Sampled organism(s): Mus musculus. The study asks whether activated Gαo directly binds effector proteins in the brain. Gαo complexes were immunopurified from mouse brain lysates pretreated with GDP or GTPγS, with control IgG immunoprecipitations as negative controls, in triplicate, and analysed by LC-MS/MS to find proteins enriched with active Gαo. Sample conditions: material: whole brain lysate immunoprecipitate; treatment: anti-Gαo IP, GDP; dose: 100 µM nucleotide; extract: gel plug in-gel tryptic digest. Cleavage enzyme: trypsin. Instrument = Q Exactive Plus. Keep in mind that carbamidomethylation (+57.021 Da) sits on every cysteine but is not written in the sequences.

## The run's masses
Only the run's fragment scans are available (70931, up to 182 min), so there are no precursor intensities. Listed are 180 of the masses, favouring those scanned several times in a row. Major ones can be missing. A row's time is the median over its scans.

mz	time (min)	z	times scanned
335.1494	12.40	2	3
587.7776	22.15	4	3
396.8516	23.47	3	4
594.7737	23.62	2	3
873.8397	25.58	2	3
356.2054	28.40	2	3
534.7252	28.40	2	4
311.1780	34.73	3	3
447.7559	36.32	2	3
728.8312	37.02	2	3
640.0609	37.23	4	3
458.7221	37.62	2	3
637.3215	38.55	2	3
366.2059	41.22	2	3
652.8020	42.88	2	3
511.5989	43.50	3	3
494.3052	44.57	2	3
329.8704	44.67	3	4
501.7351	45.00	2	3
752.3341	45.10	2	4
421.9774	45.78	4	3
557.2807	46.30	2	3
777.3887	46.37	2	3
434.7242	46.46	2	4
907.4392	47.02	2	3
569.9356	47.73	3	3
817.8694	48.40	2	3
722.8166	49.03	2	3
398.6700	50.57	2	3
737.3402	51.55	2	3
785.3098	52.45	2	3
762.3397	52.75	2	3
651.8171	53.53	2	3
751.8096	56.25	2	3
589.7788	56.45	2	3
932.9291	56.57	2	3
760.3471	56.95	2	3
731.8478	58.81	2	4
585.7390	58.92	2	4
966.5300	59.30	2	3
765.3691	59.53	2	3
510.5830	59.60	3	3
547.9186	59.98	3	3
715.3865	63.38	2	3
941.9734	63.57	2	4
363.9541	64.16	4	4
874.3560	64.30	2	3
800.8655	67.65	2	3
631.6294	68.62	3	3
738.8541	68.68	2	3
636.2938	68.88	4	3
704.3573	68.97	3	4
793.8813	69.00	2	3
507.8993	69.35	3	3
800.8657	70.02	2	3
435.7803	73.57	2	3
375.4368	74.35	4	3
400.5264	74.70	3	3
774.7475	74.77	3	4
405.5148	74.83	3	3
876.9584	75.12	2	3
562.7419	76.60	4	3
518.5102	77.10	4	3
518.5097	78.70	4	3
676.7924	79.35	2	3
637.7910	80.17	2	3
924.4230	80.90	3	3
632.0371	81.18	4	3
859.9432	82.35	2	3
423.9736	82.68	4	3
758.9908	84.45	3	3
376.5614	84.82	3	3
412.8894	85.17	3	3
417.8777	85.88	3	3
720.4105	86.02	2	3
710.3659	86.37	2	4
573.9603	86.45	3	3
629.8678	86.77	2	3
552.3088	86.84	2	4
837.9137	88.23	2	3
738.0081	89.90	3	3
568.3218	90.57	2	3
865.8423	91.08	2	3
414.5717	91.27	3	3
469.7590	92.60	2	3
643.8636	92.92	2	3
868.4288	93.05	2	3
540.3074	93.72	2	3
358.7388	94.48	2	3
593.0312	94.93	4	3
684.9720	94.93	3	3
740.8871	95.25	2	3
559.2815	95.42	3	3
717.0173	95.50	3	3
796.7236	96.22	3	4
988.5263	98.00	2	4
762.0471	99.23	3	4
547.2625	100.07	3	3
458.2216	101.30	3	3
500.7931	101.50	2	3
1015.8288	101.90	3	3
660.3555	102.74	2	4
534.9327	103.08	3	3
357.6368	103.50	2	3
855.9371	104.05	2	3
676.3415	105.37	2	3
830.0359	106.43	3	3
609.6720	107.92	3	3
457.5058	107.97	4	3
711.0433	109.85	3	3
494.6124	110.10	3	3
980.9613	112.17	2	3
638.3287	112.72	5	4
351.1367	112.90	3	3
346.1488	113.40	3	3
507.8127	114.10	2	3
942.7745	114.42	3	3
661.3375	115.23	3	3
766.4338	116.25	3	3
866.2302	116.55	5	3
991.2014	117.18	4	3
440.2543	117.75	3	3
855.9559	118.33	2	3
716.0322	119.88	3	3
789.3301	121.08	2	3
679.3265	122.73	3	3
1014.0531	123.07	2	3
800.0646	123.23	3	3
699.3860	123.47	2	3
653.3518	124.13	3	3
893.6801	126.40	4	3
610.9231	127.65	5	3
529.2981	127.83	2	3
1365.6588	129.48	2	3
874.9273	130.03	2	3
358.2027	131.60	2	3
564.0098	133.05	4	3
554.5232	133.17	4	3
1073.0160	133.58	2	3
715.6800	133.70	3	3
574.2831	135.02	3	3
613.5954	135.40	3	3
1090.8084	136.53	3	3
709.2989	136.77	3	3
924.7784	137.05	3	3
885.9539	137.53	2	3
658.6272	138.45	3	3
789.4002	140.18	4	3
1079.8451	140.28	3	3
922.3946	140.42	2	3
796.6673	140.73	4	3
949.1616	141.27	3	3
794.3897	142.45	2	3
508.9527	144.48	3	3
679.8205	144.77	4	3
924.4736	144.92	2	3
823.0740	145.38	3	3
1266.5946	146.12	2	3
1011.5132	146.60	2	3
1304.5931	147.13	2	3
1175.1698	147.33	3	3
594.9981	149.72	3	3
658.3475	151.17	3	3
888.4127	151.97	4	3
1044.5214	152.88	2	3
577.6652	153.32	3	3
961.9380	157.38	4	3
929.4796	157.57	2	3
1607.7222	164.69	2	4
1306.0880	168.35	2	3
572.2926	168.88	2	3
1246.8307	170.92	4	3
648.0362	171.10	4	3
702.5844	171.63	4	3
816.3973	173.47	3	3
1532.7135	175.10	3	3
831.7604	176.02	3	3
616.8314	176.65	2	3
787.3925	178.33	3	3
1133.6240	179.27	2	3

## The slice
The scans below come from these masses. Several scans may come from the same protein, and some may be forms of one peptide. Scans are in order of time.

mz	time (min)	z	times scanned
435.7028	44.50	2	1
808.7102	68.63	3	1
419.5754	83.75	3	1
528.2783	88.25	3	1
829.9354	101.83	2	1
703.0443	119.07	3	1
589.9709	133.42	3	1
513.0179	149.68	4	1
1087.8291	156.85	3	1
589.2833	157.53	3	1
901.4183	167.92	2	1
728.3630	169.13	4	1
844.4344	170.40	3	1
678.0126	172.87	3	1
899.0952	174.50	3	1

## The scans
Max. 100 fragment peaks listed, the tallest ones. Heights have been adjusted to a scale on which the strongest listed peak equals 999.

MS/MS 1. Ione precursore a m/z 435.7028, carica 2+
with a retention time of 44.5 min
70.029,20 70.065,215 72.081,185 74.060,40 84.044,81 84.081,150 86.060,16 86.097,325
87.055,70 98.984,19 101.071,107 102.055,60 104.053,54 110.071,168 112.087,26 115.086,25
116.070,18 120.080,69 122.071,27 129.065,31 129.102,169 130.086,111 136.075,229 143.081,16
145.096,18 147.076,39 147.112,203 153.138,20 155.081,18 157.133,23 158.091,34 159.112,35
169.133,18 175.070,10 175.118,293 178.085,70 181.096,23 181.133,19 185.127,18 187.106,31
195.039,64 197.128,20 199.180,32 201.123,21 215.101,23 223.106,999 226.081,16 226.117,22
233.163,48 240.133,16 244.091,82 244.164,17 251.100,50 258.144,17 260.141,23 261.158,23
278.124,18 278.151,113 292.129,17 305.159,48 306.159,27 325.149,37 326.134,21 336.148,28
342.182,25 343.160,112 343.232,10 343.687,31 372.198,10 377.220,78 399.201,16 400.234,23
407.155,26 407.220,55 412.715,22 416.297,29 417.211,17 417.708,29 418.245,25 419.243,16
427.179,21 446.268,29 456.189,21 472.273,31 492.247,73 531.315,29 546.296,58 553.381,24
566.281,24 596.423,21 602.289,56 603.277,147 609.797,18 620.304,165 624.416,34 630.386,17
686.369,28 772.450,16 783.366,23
Explained peaks: y1 +K at 147.112, y2 +M at 278.151, y3 +V at 377.220, y4 +D at 492.247, y5 +Q at 620.304, y6 +Y at 783.366, b2 +SY at 251.100, y1-H2O at 129.102, y1-NH3 at 130.086, y2-H2O at 260.141, y5-H2O at 602.289, y5-NH3 at 603.277, a2 at 223.106, internal-QDV at 343.160, internal-YQD at 407.155, immonium V at 72.081, immonium Q-NH3 at 84.044, immonium K-NH3 at 84.081, immonium Q at 101.071, immonium M at 104.053, immonium Y at 136.075
Suggested sequence: SYQDVMK
How sure: 99%
Source protein: Protein spire homolog 1 (Spire1, Q52KF3)

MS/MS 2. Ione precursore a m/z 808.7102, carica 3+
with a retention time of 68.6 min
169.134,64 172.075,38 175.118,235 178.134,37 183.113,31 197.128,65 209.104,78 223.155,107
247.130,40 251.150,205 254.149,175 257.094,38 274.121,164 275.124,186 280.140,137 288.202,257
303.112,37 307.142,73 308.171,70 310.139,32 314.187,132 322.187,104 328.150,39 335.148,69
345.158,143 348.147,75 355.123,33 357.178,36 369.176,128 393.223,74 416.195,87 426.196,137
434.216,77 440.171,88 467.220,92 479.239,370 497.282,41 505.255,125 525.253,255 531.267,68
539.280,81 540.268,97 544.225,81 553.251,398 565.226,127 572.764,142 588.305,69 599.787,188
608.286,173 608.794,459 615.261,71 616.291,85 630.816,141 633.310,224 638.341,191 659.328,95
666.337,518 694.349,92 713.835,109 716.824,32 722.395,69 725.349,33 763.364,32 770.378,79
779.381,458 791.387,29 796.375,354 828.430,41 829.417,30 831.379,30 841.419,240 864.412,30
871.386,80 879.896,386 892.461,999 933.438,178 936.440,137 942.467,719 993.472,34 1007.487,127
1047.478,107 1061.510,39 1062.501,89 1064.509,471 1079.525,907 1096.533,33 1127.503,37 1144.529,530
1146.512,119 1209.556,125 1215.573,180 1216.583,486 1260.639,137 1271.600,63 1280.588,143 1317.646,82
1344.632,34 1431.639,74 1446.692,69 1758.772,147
Explained peaks: y1 +R at 175.118, y2 +C at 335.148, y3 +V at 434.216, y4 +A at 505.255, y5 +Q at 633.310, y6 +Y at 796.375, y7 +H at 933.438, y7++ at 467.220, y8 +N at 1047.478, y9 +P at 1144.529, y9++ at 572.764, y10 +A at 1215.573, y10++ at 608.286, y12 +SE at 1431.639, y15 +PTE at 1758.772, y15++ at 879.896, y16++ +L at 936.440, b2 +IC at 274.121, b3 +A at 345.158, b4 +A at 416.195, b5 +H at 553.251, b6 +L at 666.337, b9 +PTE at 993.472, b11 +SE at 1209.556, b12 +A at 1280.588, y5-NH3 at 616.291, y9-NH3 at 1127.503, y15-NH3++ at 871.386, b10-H2O at 1062.501, a6 at 638.341, internal-AAH at 280.140, internal-CAA at 303.112, internal-PTE-H2O at 310.139, internal-AHL at 322.187, internal-PTE at 328.150, internal-AAHL at 393.223, internal-CAAH at 440.171, internal-PTESE at 544.225, internal-PTESEA at 615.261
Suggested sequence: ICAAHLPTESEAPNHYQAVCR
How sure: 99%
Source protein: Protein spire homolog 1 (Spire1, Q52KF3)

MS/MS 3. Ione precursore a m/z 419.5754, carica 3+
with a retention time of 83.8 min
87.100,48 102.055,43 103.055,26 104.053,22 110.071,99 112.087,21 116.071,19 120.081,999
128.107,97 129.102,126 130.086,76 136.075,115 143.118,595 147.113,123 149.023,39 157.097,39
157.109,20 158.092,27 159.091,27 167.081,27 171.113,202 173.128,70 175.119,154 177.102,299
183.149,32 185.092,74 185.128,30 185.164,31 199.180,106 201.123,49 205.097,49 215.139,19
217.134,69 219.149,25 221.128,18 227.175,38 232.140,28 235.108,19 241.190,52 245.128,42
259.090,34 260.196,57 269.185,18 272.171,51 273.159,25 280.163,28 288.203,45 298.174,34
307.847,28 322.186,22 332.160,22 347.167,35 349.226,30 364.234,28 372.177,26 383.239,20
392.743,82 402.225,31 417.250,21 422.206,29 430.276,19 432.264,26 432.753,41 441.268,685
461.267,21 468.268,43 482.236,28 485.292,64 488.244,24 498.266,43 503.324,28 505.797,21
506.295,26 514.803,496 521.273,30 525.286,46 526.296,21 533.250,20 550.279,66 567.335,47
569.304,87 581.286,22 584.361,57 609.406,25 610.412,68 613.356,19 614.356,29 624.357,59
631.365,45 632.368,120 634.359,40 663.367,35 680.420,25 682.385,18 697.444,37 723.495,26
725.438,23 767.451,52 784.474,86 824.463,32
Explained peaks: none made
Suggested sequence: no reliable match

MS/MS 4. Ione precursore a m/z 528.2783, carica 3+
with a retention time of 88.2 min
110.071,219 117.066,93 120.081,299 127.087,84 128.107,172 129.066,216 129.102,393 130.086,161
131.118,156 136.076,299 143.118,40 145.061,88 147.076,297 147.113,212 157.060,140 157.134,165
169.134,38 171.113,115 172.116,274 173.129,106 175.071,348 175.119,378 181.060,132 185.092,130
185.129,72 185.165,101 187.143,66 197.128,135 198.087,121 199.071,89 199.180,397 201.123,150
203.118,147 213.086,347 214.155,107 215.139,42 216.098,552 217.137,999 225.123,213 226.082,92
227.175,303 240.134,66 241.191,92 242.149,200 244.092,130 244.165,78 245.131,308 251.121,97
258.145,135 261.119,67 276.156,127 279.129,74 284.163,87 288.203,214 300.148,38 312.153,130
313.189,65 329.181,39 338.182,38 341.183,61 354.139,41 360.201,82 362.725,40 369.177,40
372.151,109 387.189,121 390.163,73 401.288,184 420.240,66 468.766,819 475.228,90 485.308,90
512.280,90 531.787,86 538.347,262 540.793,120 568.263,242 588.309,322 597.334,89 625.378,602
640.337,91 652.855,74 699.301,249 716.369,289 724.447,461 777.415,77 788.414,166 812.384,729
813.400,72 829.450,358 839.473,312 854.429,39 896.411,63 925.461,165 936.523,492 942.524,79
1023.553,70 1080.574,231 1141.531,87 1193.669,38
Explained peaks: y1 +R at 175.119, y2 +I at 288.203, y3 +L at 401.288, y4 +H at 538.347, y5 +S at 625.378, y5++ at 313.189, y6 +V at 724.447, y6++ at 362.725, y7 +D at 839.473, y7++ at 420.240, y8 +P at 936.523, y8++ at 468.766, y9 +S at 1023.553, y9++ at 512.280, y10 +G at 1080.574, y10++ at 540.793, y11 +L at 1193.669, y11++ at 597.334, b2 +SS at 175.071, b4 +SQ at 390.163, y10-H2O++ at 531.787, y12-NH3++ at 652.855, b2-H2O at 157.060, b3-H2O at 244.092, b4-H2O at 372.151, a2 at 147.076, internal-LGS-H2O at 240.134, internal-LGS at 258.145, internal-PDV at 312.153, internal-SQL at 329.181, internal-SHL at 338.182, immonium H at 110.071
Suggested sequence: SSSQLGSPDVSHLIR
How sure: 99%
Source protein: Protein TANC2 (Tanc2, A2A690)

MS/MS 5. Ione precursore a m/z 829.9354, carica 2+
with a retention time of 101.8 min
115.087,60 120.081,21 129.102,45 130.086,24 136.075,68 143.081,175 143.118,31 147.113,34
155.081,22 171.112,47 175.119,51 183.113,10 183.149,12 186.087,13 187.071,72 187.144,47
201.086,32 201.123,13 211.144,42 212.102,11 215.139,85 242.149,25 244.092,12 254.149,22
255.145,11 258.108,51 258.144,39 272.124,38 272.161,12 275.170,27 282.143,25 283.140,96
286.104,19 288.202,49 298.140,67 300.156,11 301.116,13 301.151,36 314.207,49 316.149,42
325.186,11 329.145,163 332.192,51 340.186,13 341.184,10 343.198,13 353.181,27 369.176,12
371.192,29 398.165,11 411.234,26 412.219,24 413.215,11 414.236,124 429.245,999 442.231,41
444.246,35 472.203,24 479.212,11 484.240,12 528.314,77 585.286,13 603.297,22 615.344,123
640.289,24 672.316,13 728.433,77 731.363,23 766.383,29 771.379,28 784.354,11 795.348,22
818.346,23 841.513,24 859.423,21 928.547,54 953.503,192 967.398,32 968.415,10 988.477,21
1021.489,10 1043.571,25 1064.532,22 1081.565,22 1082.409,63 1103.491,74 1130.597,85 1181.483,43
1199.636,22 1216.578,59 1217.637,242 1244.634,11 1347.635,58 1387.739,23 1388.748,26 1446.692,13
Explained peaks: y1 +K at 147.113, y2 +Q at 275.170, y3 +G at 332.192, y4 +P at 429.245, y5 +V at 528.314, y6 +S at 615.344, y7 +L at 728.433, y8 +L at 841.513, y9 +S at 928.547, y10 +D at 1043.571, y11 +S at 1130.597, y12 +S at 1217.637, y14 +GI at 1387.739, b2 +AA at 143.081, b3 +E at 272.124, b4 +G at 329.145, b5 +I at 442.231, b9 at 818.346, y1-H2O at 129.102, y1-NH3 at 130.086, y2-NH3 at 258.144, y4-H2O at 411.234, y4-NH3 at 412.219, y12-H2O at 1199.636, a2 at 115.087, a4 at 301.151, a5 at 414.236, internal-GI-CO at 143.118, internal-PG at 155.081, internal-GI at 171.112, internal-IS-H2O at 183.113, internal-GQ at 186.087, internal-EG at 187.071, internal-AE at 201.086, internal-IS at 201.123, internal-VPG at 254.149, internal-AEG at 258.108, internal-EGI-H2O at 282.143, internal-PGQ at 283.140, internal-DSL-H2O at 298.140, internal-EGI at 300.156, internal-DSL at 316.149, internal-SVPG at 341.184, internal-AEGI at 371.192, y14 iso1 at 1388.748
Suggested sequence: AAEGISSDSLLSVPGQK
How sure: 99%
Source protein: DmX-like protein 2 (Dmxl2, Q8BPN8)
Likely interfering peptide: TLVMLDEQGEQLER [z=2] - y1 at 175.119, b2 at 215.139, b3 at 314.207, y6 at 731.363, y7 at 859.423, y9 at 1103.491, y10 at 1216.578, y12 at 1446.692

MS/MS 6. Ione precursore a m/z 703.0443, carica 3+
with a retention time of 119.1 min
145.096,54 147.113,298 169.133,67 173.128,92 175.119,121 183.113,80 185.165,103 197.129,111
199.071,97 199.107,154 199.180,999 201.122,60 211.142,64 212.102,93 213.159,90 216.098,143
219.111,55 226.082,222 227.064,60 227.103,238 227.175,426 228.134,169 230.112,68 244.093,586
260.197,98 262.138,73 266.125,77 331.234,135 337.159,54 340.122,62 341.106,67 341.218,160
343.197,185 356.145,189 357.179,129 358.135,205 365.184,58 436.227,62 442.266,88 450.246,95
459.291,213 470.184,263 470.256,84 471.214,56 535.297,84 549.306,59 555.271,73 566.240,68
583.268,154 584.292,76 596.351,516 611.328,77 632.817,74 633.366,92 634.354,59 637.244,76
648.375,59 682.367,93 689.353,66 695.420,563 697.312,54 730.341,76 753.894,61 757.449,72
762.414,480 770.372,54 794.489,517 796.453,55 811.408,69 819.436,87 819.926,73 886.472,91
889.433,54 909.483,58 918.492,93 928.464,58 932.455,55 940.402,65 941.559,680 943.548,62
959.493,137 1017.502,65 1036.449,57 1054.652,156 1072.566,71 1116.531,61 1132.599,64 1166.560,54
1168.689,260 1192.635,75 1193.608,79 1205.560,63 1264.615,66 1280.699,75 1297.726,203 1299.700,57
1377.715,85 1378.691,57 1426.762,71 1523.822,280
Explained peaks: y1 +K at 147.113, y2 +I at 260.197, y3 +A at 331.234, y4 +Q at 459.291, y5 +H at 596.351, y6 +V at 695.420, y7 +V at 794.489, y8 +F at 941.559, y10 +NL at 1168.689, y11 +E at 1297.726, y12 +E at 1426.762, y13 +P at 1523.822, y13++ at 762.414, y14++ +N at 819.436, b2 +IL at 227.175, b3 +N at 341.218, b4 +E at 470.256, b10 at 1166.560, y4-NH3 at 442.266, y11-NH3 at 1280.699, y13-NH3++ at 753.894, b9-NH3 at 1036.449, a2 at 199.180, internal-PE-CO at 199.107, internal-NP at 212.102, internal-NE-CO at 216.098, internal-NE-H2O at 226.082, internal-PE at 227.103, internal-LN at 228.134, internal-NE at 244.093, internal-HQ at 266.125, internal-HQA at 337.159, internal-PEE at 356.145, internal-LNE at 357.179, internal-NEN at 358.135, internal-VHQA at 436.227, internal-HQAI at 450.246, internal-PEENL at 583.268, internal-PEENLF at 730.341
Suggested sequence: ILNENPEENLFVVHQAIK
How sure: 99%
Source protein: Ermin (Ermn, Q5EBJ4)

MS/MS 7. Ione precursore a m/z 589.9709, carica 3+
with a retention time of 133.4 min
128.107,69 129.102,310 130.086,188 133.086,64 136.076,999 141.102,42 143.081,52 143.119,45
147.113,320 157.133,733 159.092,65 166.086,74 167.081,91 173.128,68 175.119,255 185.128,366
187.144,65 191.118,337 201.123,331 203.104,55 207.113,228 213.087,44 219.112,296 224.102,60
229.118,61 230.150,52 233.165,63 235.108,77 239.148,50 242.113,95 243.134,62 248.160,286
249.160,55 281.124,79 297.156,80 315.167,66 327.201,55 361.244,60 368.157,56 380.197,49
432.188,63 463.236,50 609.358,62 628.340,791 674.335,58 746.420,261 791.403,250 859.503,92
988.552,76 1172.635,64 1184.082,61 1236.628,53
Explained peaks: y1 +K at 147.113, y2 +T at 248.160, y3 +L at 361.244, y5 +TF at 609.358, y6 +H at 746.420, y7 +L at 859.503, y8 +E at 988.552, y10 +TM(+15.99) at 1236.628, b2 +AL at 185.128, y1-H2O at 129.102, y1-NH3 at 130.086, y2-H2O at 230.150, y10-CH4SO at 1172.635, y11-H2O++ at 674.335, a2 at 157.133
Suggested sequence: ALFAETM(+15.99)ELHTFLTK
How sure: 99%
Source protein: Protein spire homolog 1 (Spire1, Q52KF3)

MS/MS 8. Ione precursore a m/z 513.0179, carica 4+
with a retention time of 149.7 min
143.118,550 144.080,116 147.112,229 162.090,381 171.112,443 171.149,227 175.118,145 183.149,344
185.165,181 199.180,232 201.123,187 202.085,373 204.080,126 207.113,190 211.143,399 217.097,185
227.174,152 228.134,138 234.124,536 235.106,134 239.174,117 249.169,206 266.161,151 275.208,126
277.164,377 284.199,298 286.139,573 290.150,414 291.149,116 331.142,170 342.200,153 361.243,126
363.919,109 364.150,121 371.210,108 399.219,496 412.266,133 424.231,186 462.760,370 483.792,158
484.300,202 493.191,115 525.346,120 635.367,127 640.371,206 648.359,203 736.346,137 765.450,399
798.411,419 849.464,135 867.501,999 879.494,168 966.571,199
Explained peaks: y1 +K at 147.112, y2 +K at 275.208, y3 +H at 412.266, y4 +I at 525.346, y5 +D at 640.371, y8 +GGL at 867.501, y9 +V at 966.571, y9++ at 483.792, b2 +IS at 201.123
Suggested sequence: ISFEEFCAVVGGLDIHKK
How sure: 90%
Source protein: Calcineurin subunit B type 1 (Ppp3r1, Q63810)

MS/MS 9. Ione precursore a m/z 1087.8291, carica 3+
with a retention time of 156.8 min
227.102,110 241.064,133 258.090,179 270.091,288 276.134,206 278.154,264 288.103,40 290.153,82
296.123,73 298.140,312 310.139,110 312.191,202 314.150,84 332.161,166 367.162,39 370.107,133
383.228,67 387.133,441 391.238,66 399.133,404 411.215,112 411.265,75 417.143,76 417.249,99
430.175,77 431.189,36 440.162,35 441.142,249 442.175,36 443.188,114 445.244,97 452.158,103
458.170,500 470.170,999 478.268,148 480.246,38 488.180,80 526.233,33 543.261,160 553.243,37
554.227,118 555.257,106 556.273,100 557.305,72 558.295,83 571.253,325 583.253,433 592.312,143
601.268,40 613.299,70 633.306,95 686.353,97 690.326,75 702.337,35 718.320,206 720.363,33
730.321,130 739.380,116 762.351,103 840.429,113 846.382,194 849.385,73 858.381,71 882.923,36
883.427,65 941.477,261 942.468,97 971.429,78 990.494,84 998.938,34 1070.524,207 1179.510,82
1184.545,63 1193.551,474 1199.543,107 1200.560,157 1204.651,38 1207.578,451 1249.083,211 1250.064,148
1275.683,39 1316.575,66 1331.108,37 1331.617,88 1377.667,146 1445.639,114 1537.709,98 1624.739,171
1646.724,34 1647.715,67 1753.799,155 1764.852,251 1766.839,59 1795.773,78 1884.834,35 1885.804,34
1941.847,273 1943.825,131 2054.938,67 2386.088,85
Explained peaks: y2 +MK at 278.154, y3 +I at 391.238, y4 +S at 478.268, y5 +N at 592.312, y6 +F at 739.380, y7 +T at 840.429, y8 +T at 941.477, y9 +E at 1070.524, y10 +H at 1207.578, y13 +CGI at 1537.709, y14 +S at 1624.739, y15 +E at 1753.799, y16 +M at 1884.834, y17++ +G at 971.429, y21 at 2386.088, y21++ at 1193.551, y23++ +FQ at 1331.108, b2 +CP at 258.090, b3 +E at 387.133, b4 +T at 488.180, b5 +L at 601.268, b12 at 1377.667, b17 at 1941.847, y21-H2O++ at 1184.545, y22-NH3++ at 1249.083, b4-H2O at 470.170, b5-H2O at 583.253, b6-H2O at 730.321, b7-H2O at 858.381, internal-PE at 227.102, internal-FQ at 276.134, internal-PSF-H2O at 314.150, internal-PSF at 332.161, internal-PSFL at 445.244, internal-PSFLGM at 633.306, y23++ iso1 at 1331.617
Suggested sequence: CPETLFQPSFLGMESCGIHETTFNSIMK
How sure: 75%

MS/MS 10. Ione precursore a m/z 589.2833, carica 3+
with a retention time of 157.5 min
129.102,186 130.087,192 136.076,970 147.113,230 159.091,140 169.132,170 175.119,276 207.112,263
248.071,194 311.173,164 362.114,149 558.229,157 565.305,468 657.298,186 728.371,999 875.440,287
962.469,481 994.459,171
Explained peaks: y1 +R at 175.119, y4 +NYL at 565.305, y5 +Y at 728.371, y6 +F at 875.440, y7 +S at 962.469, b2 +SC at 248.071, b3 +N at 362.114, b5 +PV at 558.229, b6 +V at 657.298, internal-NPV at 311.173, immonium Y at 136.076
Suggested sequence: SCNPVVFSFYNYLR
How sure: 99%
Source protein: DmX-like protein 2 (Dmxl2, Q8BPN8)

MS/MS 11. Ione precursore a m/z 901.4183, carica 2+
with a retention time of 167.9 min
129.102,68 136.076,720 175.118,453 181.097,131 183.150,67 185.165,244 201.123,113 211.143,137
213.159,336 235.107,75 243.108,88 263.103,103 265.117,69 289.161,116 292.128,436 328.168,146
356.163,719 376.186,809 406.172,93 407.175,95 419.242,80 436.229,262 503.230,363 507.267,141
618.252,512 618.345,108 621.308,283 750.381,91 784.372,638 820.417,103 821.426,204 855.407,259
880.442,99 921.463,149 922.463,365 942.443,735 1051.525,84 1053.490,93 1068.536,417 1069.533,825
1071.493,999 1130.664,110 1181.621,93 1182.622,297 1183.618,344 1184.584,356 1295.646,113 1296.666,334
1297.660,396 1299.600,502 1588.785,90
Explained peaks: y1 +R at 175.118, y2 +N at 289.161, y3 +F at 436.229, y4 +A at 507.267, y5 +N at 621.308, y6 +Y at 784.372, y7 +A at 855.407, y8 +S at 942.443, y11 +DLE at 1299.600, b3 +(-17.03)-QML at 356.163, b4 +F at 503.230, b5 +D at 618.252, a3 at 328.168, internal-AY at 235.107, internal-FD at 263.103, internal-LFD at 376.186, immonium Y at 136.076
Suggested sequence: (-17.03)-QMLFDLESAYNAFNR
How sure: 99%
Source protein: Vacuolar protein sorting-associated protein 28 homolog (Vps28, Q9D1C8)
Likely interfering peptide: LVYQNIFTAMQAMIR [z=2] - b2 at 213.159, y3 at 419.242, y7 at 820.417, y8 at 921.463, y9 at 1068.536, y10 at 1181.621

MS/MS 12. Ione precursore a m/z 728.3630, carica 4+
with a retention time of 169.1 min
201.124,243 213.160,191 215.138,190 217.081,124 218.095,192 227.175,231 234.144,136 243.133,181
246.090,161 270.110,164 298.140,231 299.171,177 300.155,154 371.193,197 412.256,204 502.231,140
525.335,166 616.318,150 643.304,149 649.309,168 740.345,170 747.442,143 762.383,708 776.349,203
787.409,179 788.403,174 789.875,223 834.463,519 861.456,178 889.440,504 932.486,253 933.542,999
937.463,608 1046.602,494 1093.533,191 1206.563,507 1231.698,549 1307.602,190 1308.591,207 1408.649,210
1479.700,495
Explained peaks: y6 at 776.349, y7 +L at 889.440, y10 +STE at 1206.563, y11 +T at 1307.602, y12 +T at 1408.649, y13 +A at 1479.700, y13++ at 740.345, y14++ +V at 789.875, b2 +LE at 243.133, b3 +Q at 371.193, b4 +M at 502.231, b5 +F at 649.309, b6 +L at 762.383, b7 +V at 861.456, b8 +A at 932.486, y5-H2O at 643.304, a2 at 215.138, internal-TV at 201.124, internal-LV at 213.160, internal-DT at 217.081, internal-LAD at 300.155
Suggested sequence: LEQMFLVALADTVATTSTELDENRDK
How sure: 99%
Source protein: DmX-like protein 2 (Dmxl2, Q8BPN8)

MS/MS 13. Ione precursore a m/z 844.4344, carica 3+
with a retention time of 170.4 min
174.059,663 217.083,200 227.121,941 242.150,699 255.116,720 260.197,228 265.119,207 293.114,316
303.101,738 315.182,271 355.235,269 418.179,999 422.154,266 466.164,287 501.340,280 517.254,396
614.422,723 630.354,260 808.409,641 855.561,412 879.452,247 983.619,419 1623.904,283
Explained peaks: y2 +LK at 260.197, y4 +QL at 501.340, y5 +L at 614.422, y7 +QI at 855.561, y8 +Q at 983.619, b1 +(+26.02)-M(+15.99) at 174.059, b2 +E at 303.101, b3 +Y at 466.164, internal-QIL at 355.235, internal-EYE at 422.154
Suggested sequence: (+26.02)-M(+15.99)EYEWKPDEQGLQQILQLLK
How sure: 40%
Source protein: Transportin-1 (Tnpo1, Q8BFY9), if the peptide is right

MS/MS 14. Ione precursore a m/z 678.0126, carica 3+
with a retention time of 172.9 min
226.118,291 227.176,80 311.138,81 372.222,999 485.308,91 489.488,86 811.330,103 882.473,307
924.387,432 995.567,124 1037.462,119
Explained peaks: y3 +PQK at 372.222, y4 +L at 485.308, y7 +SYF at 882.473, y8 +L at 995.567, b7 at 924.387, b8 +L at 1037.462, internal-PQ at 226.118, internal-LL at 227.176, internal-YF at 311.138
Suggested sequence: LPCYFENLLSYFLPQK
How sure: 90%
Source protein: NmrA-like family domain-containing protein 1 (Nmral1, Q8K2T1)

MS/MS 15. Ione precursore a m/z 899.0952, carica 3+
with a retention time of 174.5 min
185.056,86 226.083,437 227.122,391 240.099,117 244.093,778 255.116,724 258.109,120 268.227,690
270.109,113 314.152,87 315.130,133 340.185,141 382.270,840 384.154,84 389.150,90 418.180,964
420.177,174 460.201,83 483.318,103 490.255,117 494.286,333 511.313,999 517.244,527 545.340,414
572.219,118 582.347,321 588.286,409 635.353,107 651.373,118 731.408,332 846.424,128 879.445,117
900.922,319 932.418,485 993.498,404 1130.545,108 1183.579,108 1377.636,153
Explained peaks: y4 at 545.340, y6 +AD at 731.408, y7 +D at 846.424, y8 +F at 993.498, y9 +H at 1130.545, y11 +CS at 1377.636, y15++ at 932.418, b1 +(+210.20)-G at 268.227, b2 +N at 382.270, b3 +E at 511.313, b4 +A at 582.347, b3-NH3 at 494.286, b5-H2O at 651.373, a3 at 483.318, internal-NE-H2O at 226.083, internal-NE at 244.093, internal-NEA at 315.130, internal-PLE at 340.185
Suggested sequence: (+210.20)-GNEASYPLEM(+15.99)CSHFDADEIKR
How sure: 80%
Lower-ranked matches: (+210.20)-GNEASYP(+15.99)LEMCSHFDADEIKR - 5%
The site of the modification is ambiguous.
Source protein: Calcineurin subunit B type 1 (Ppp3r1, Q63810)

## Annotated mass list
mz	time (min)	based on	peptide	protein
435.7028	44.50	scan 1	SYQDVMK	Spire1
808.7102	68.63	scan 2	ICAAHLPTESEAPNHYQAVCR	Spire1
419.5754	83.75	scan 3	unlabelled	-
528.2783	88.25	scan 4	SSSQLGSPDVSHLIR	Tanc2
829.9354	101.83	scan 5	AAEGISSDSLLSVPGQK	Dmxl2
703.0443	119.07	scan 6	ILNENPEENLFVVHQAIK	Ermn
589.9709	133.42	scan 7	ALFAETM(+15.99)ELHTFLTK	Spire1
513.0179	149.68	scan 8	ISFEEFCAVVGGLDIHKK	Ppp3r1
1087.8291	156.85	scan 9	CPETLFQPSFLGMESCGIHETTFNSIMK (uncertain)	-
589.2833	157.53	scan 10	SCNPVVFSFYNYLR	Dmxl2
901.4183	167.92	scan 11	(-17.03)-QMLFDLESAYNAFNR	Vps28
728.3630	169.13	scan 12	LEQMFLVALADTVATTSTELDENRDK	Dmxl2
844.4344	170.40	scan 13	(+26.02)-M(+15.99)EYEWKPDEQGLQQILQLLK (only a guess)	Tnpo1, if the peptide is right
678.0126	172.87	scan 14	LPCYFENLLSYFLPQK	Nmral1
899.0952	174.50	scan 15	(+210.20)-GNEASYPLEM(+15.99)CSHFDADEIKR (site uncertain)	Ppp3r1

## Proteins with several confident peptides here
- Scans 1, 2 and 7: 3 peptides of Protein spire homolog 1 (Spire1, Q52KF3). These scans cover residues 37-79 of its 598 residues.
- Scans 5, 10 and 12: 3 peptides of DmX-like protein 2 (Dmxl2, Q8BPN8). These scans cover residues 925-941, 1528-1553 and 1831-1844 of its 3032 residues.
- Scans 8 and 15: 2 peptides of Calcineurin subunit B type 1 (Ppp3r1, Q63810). These scans cover residues 2-22 and 148-165 of its 170 residues.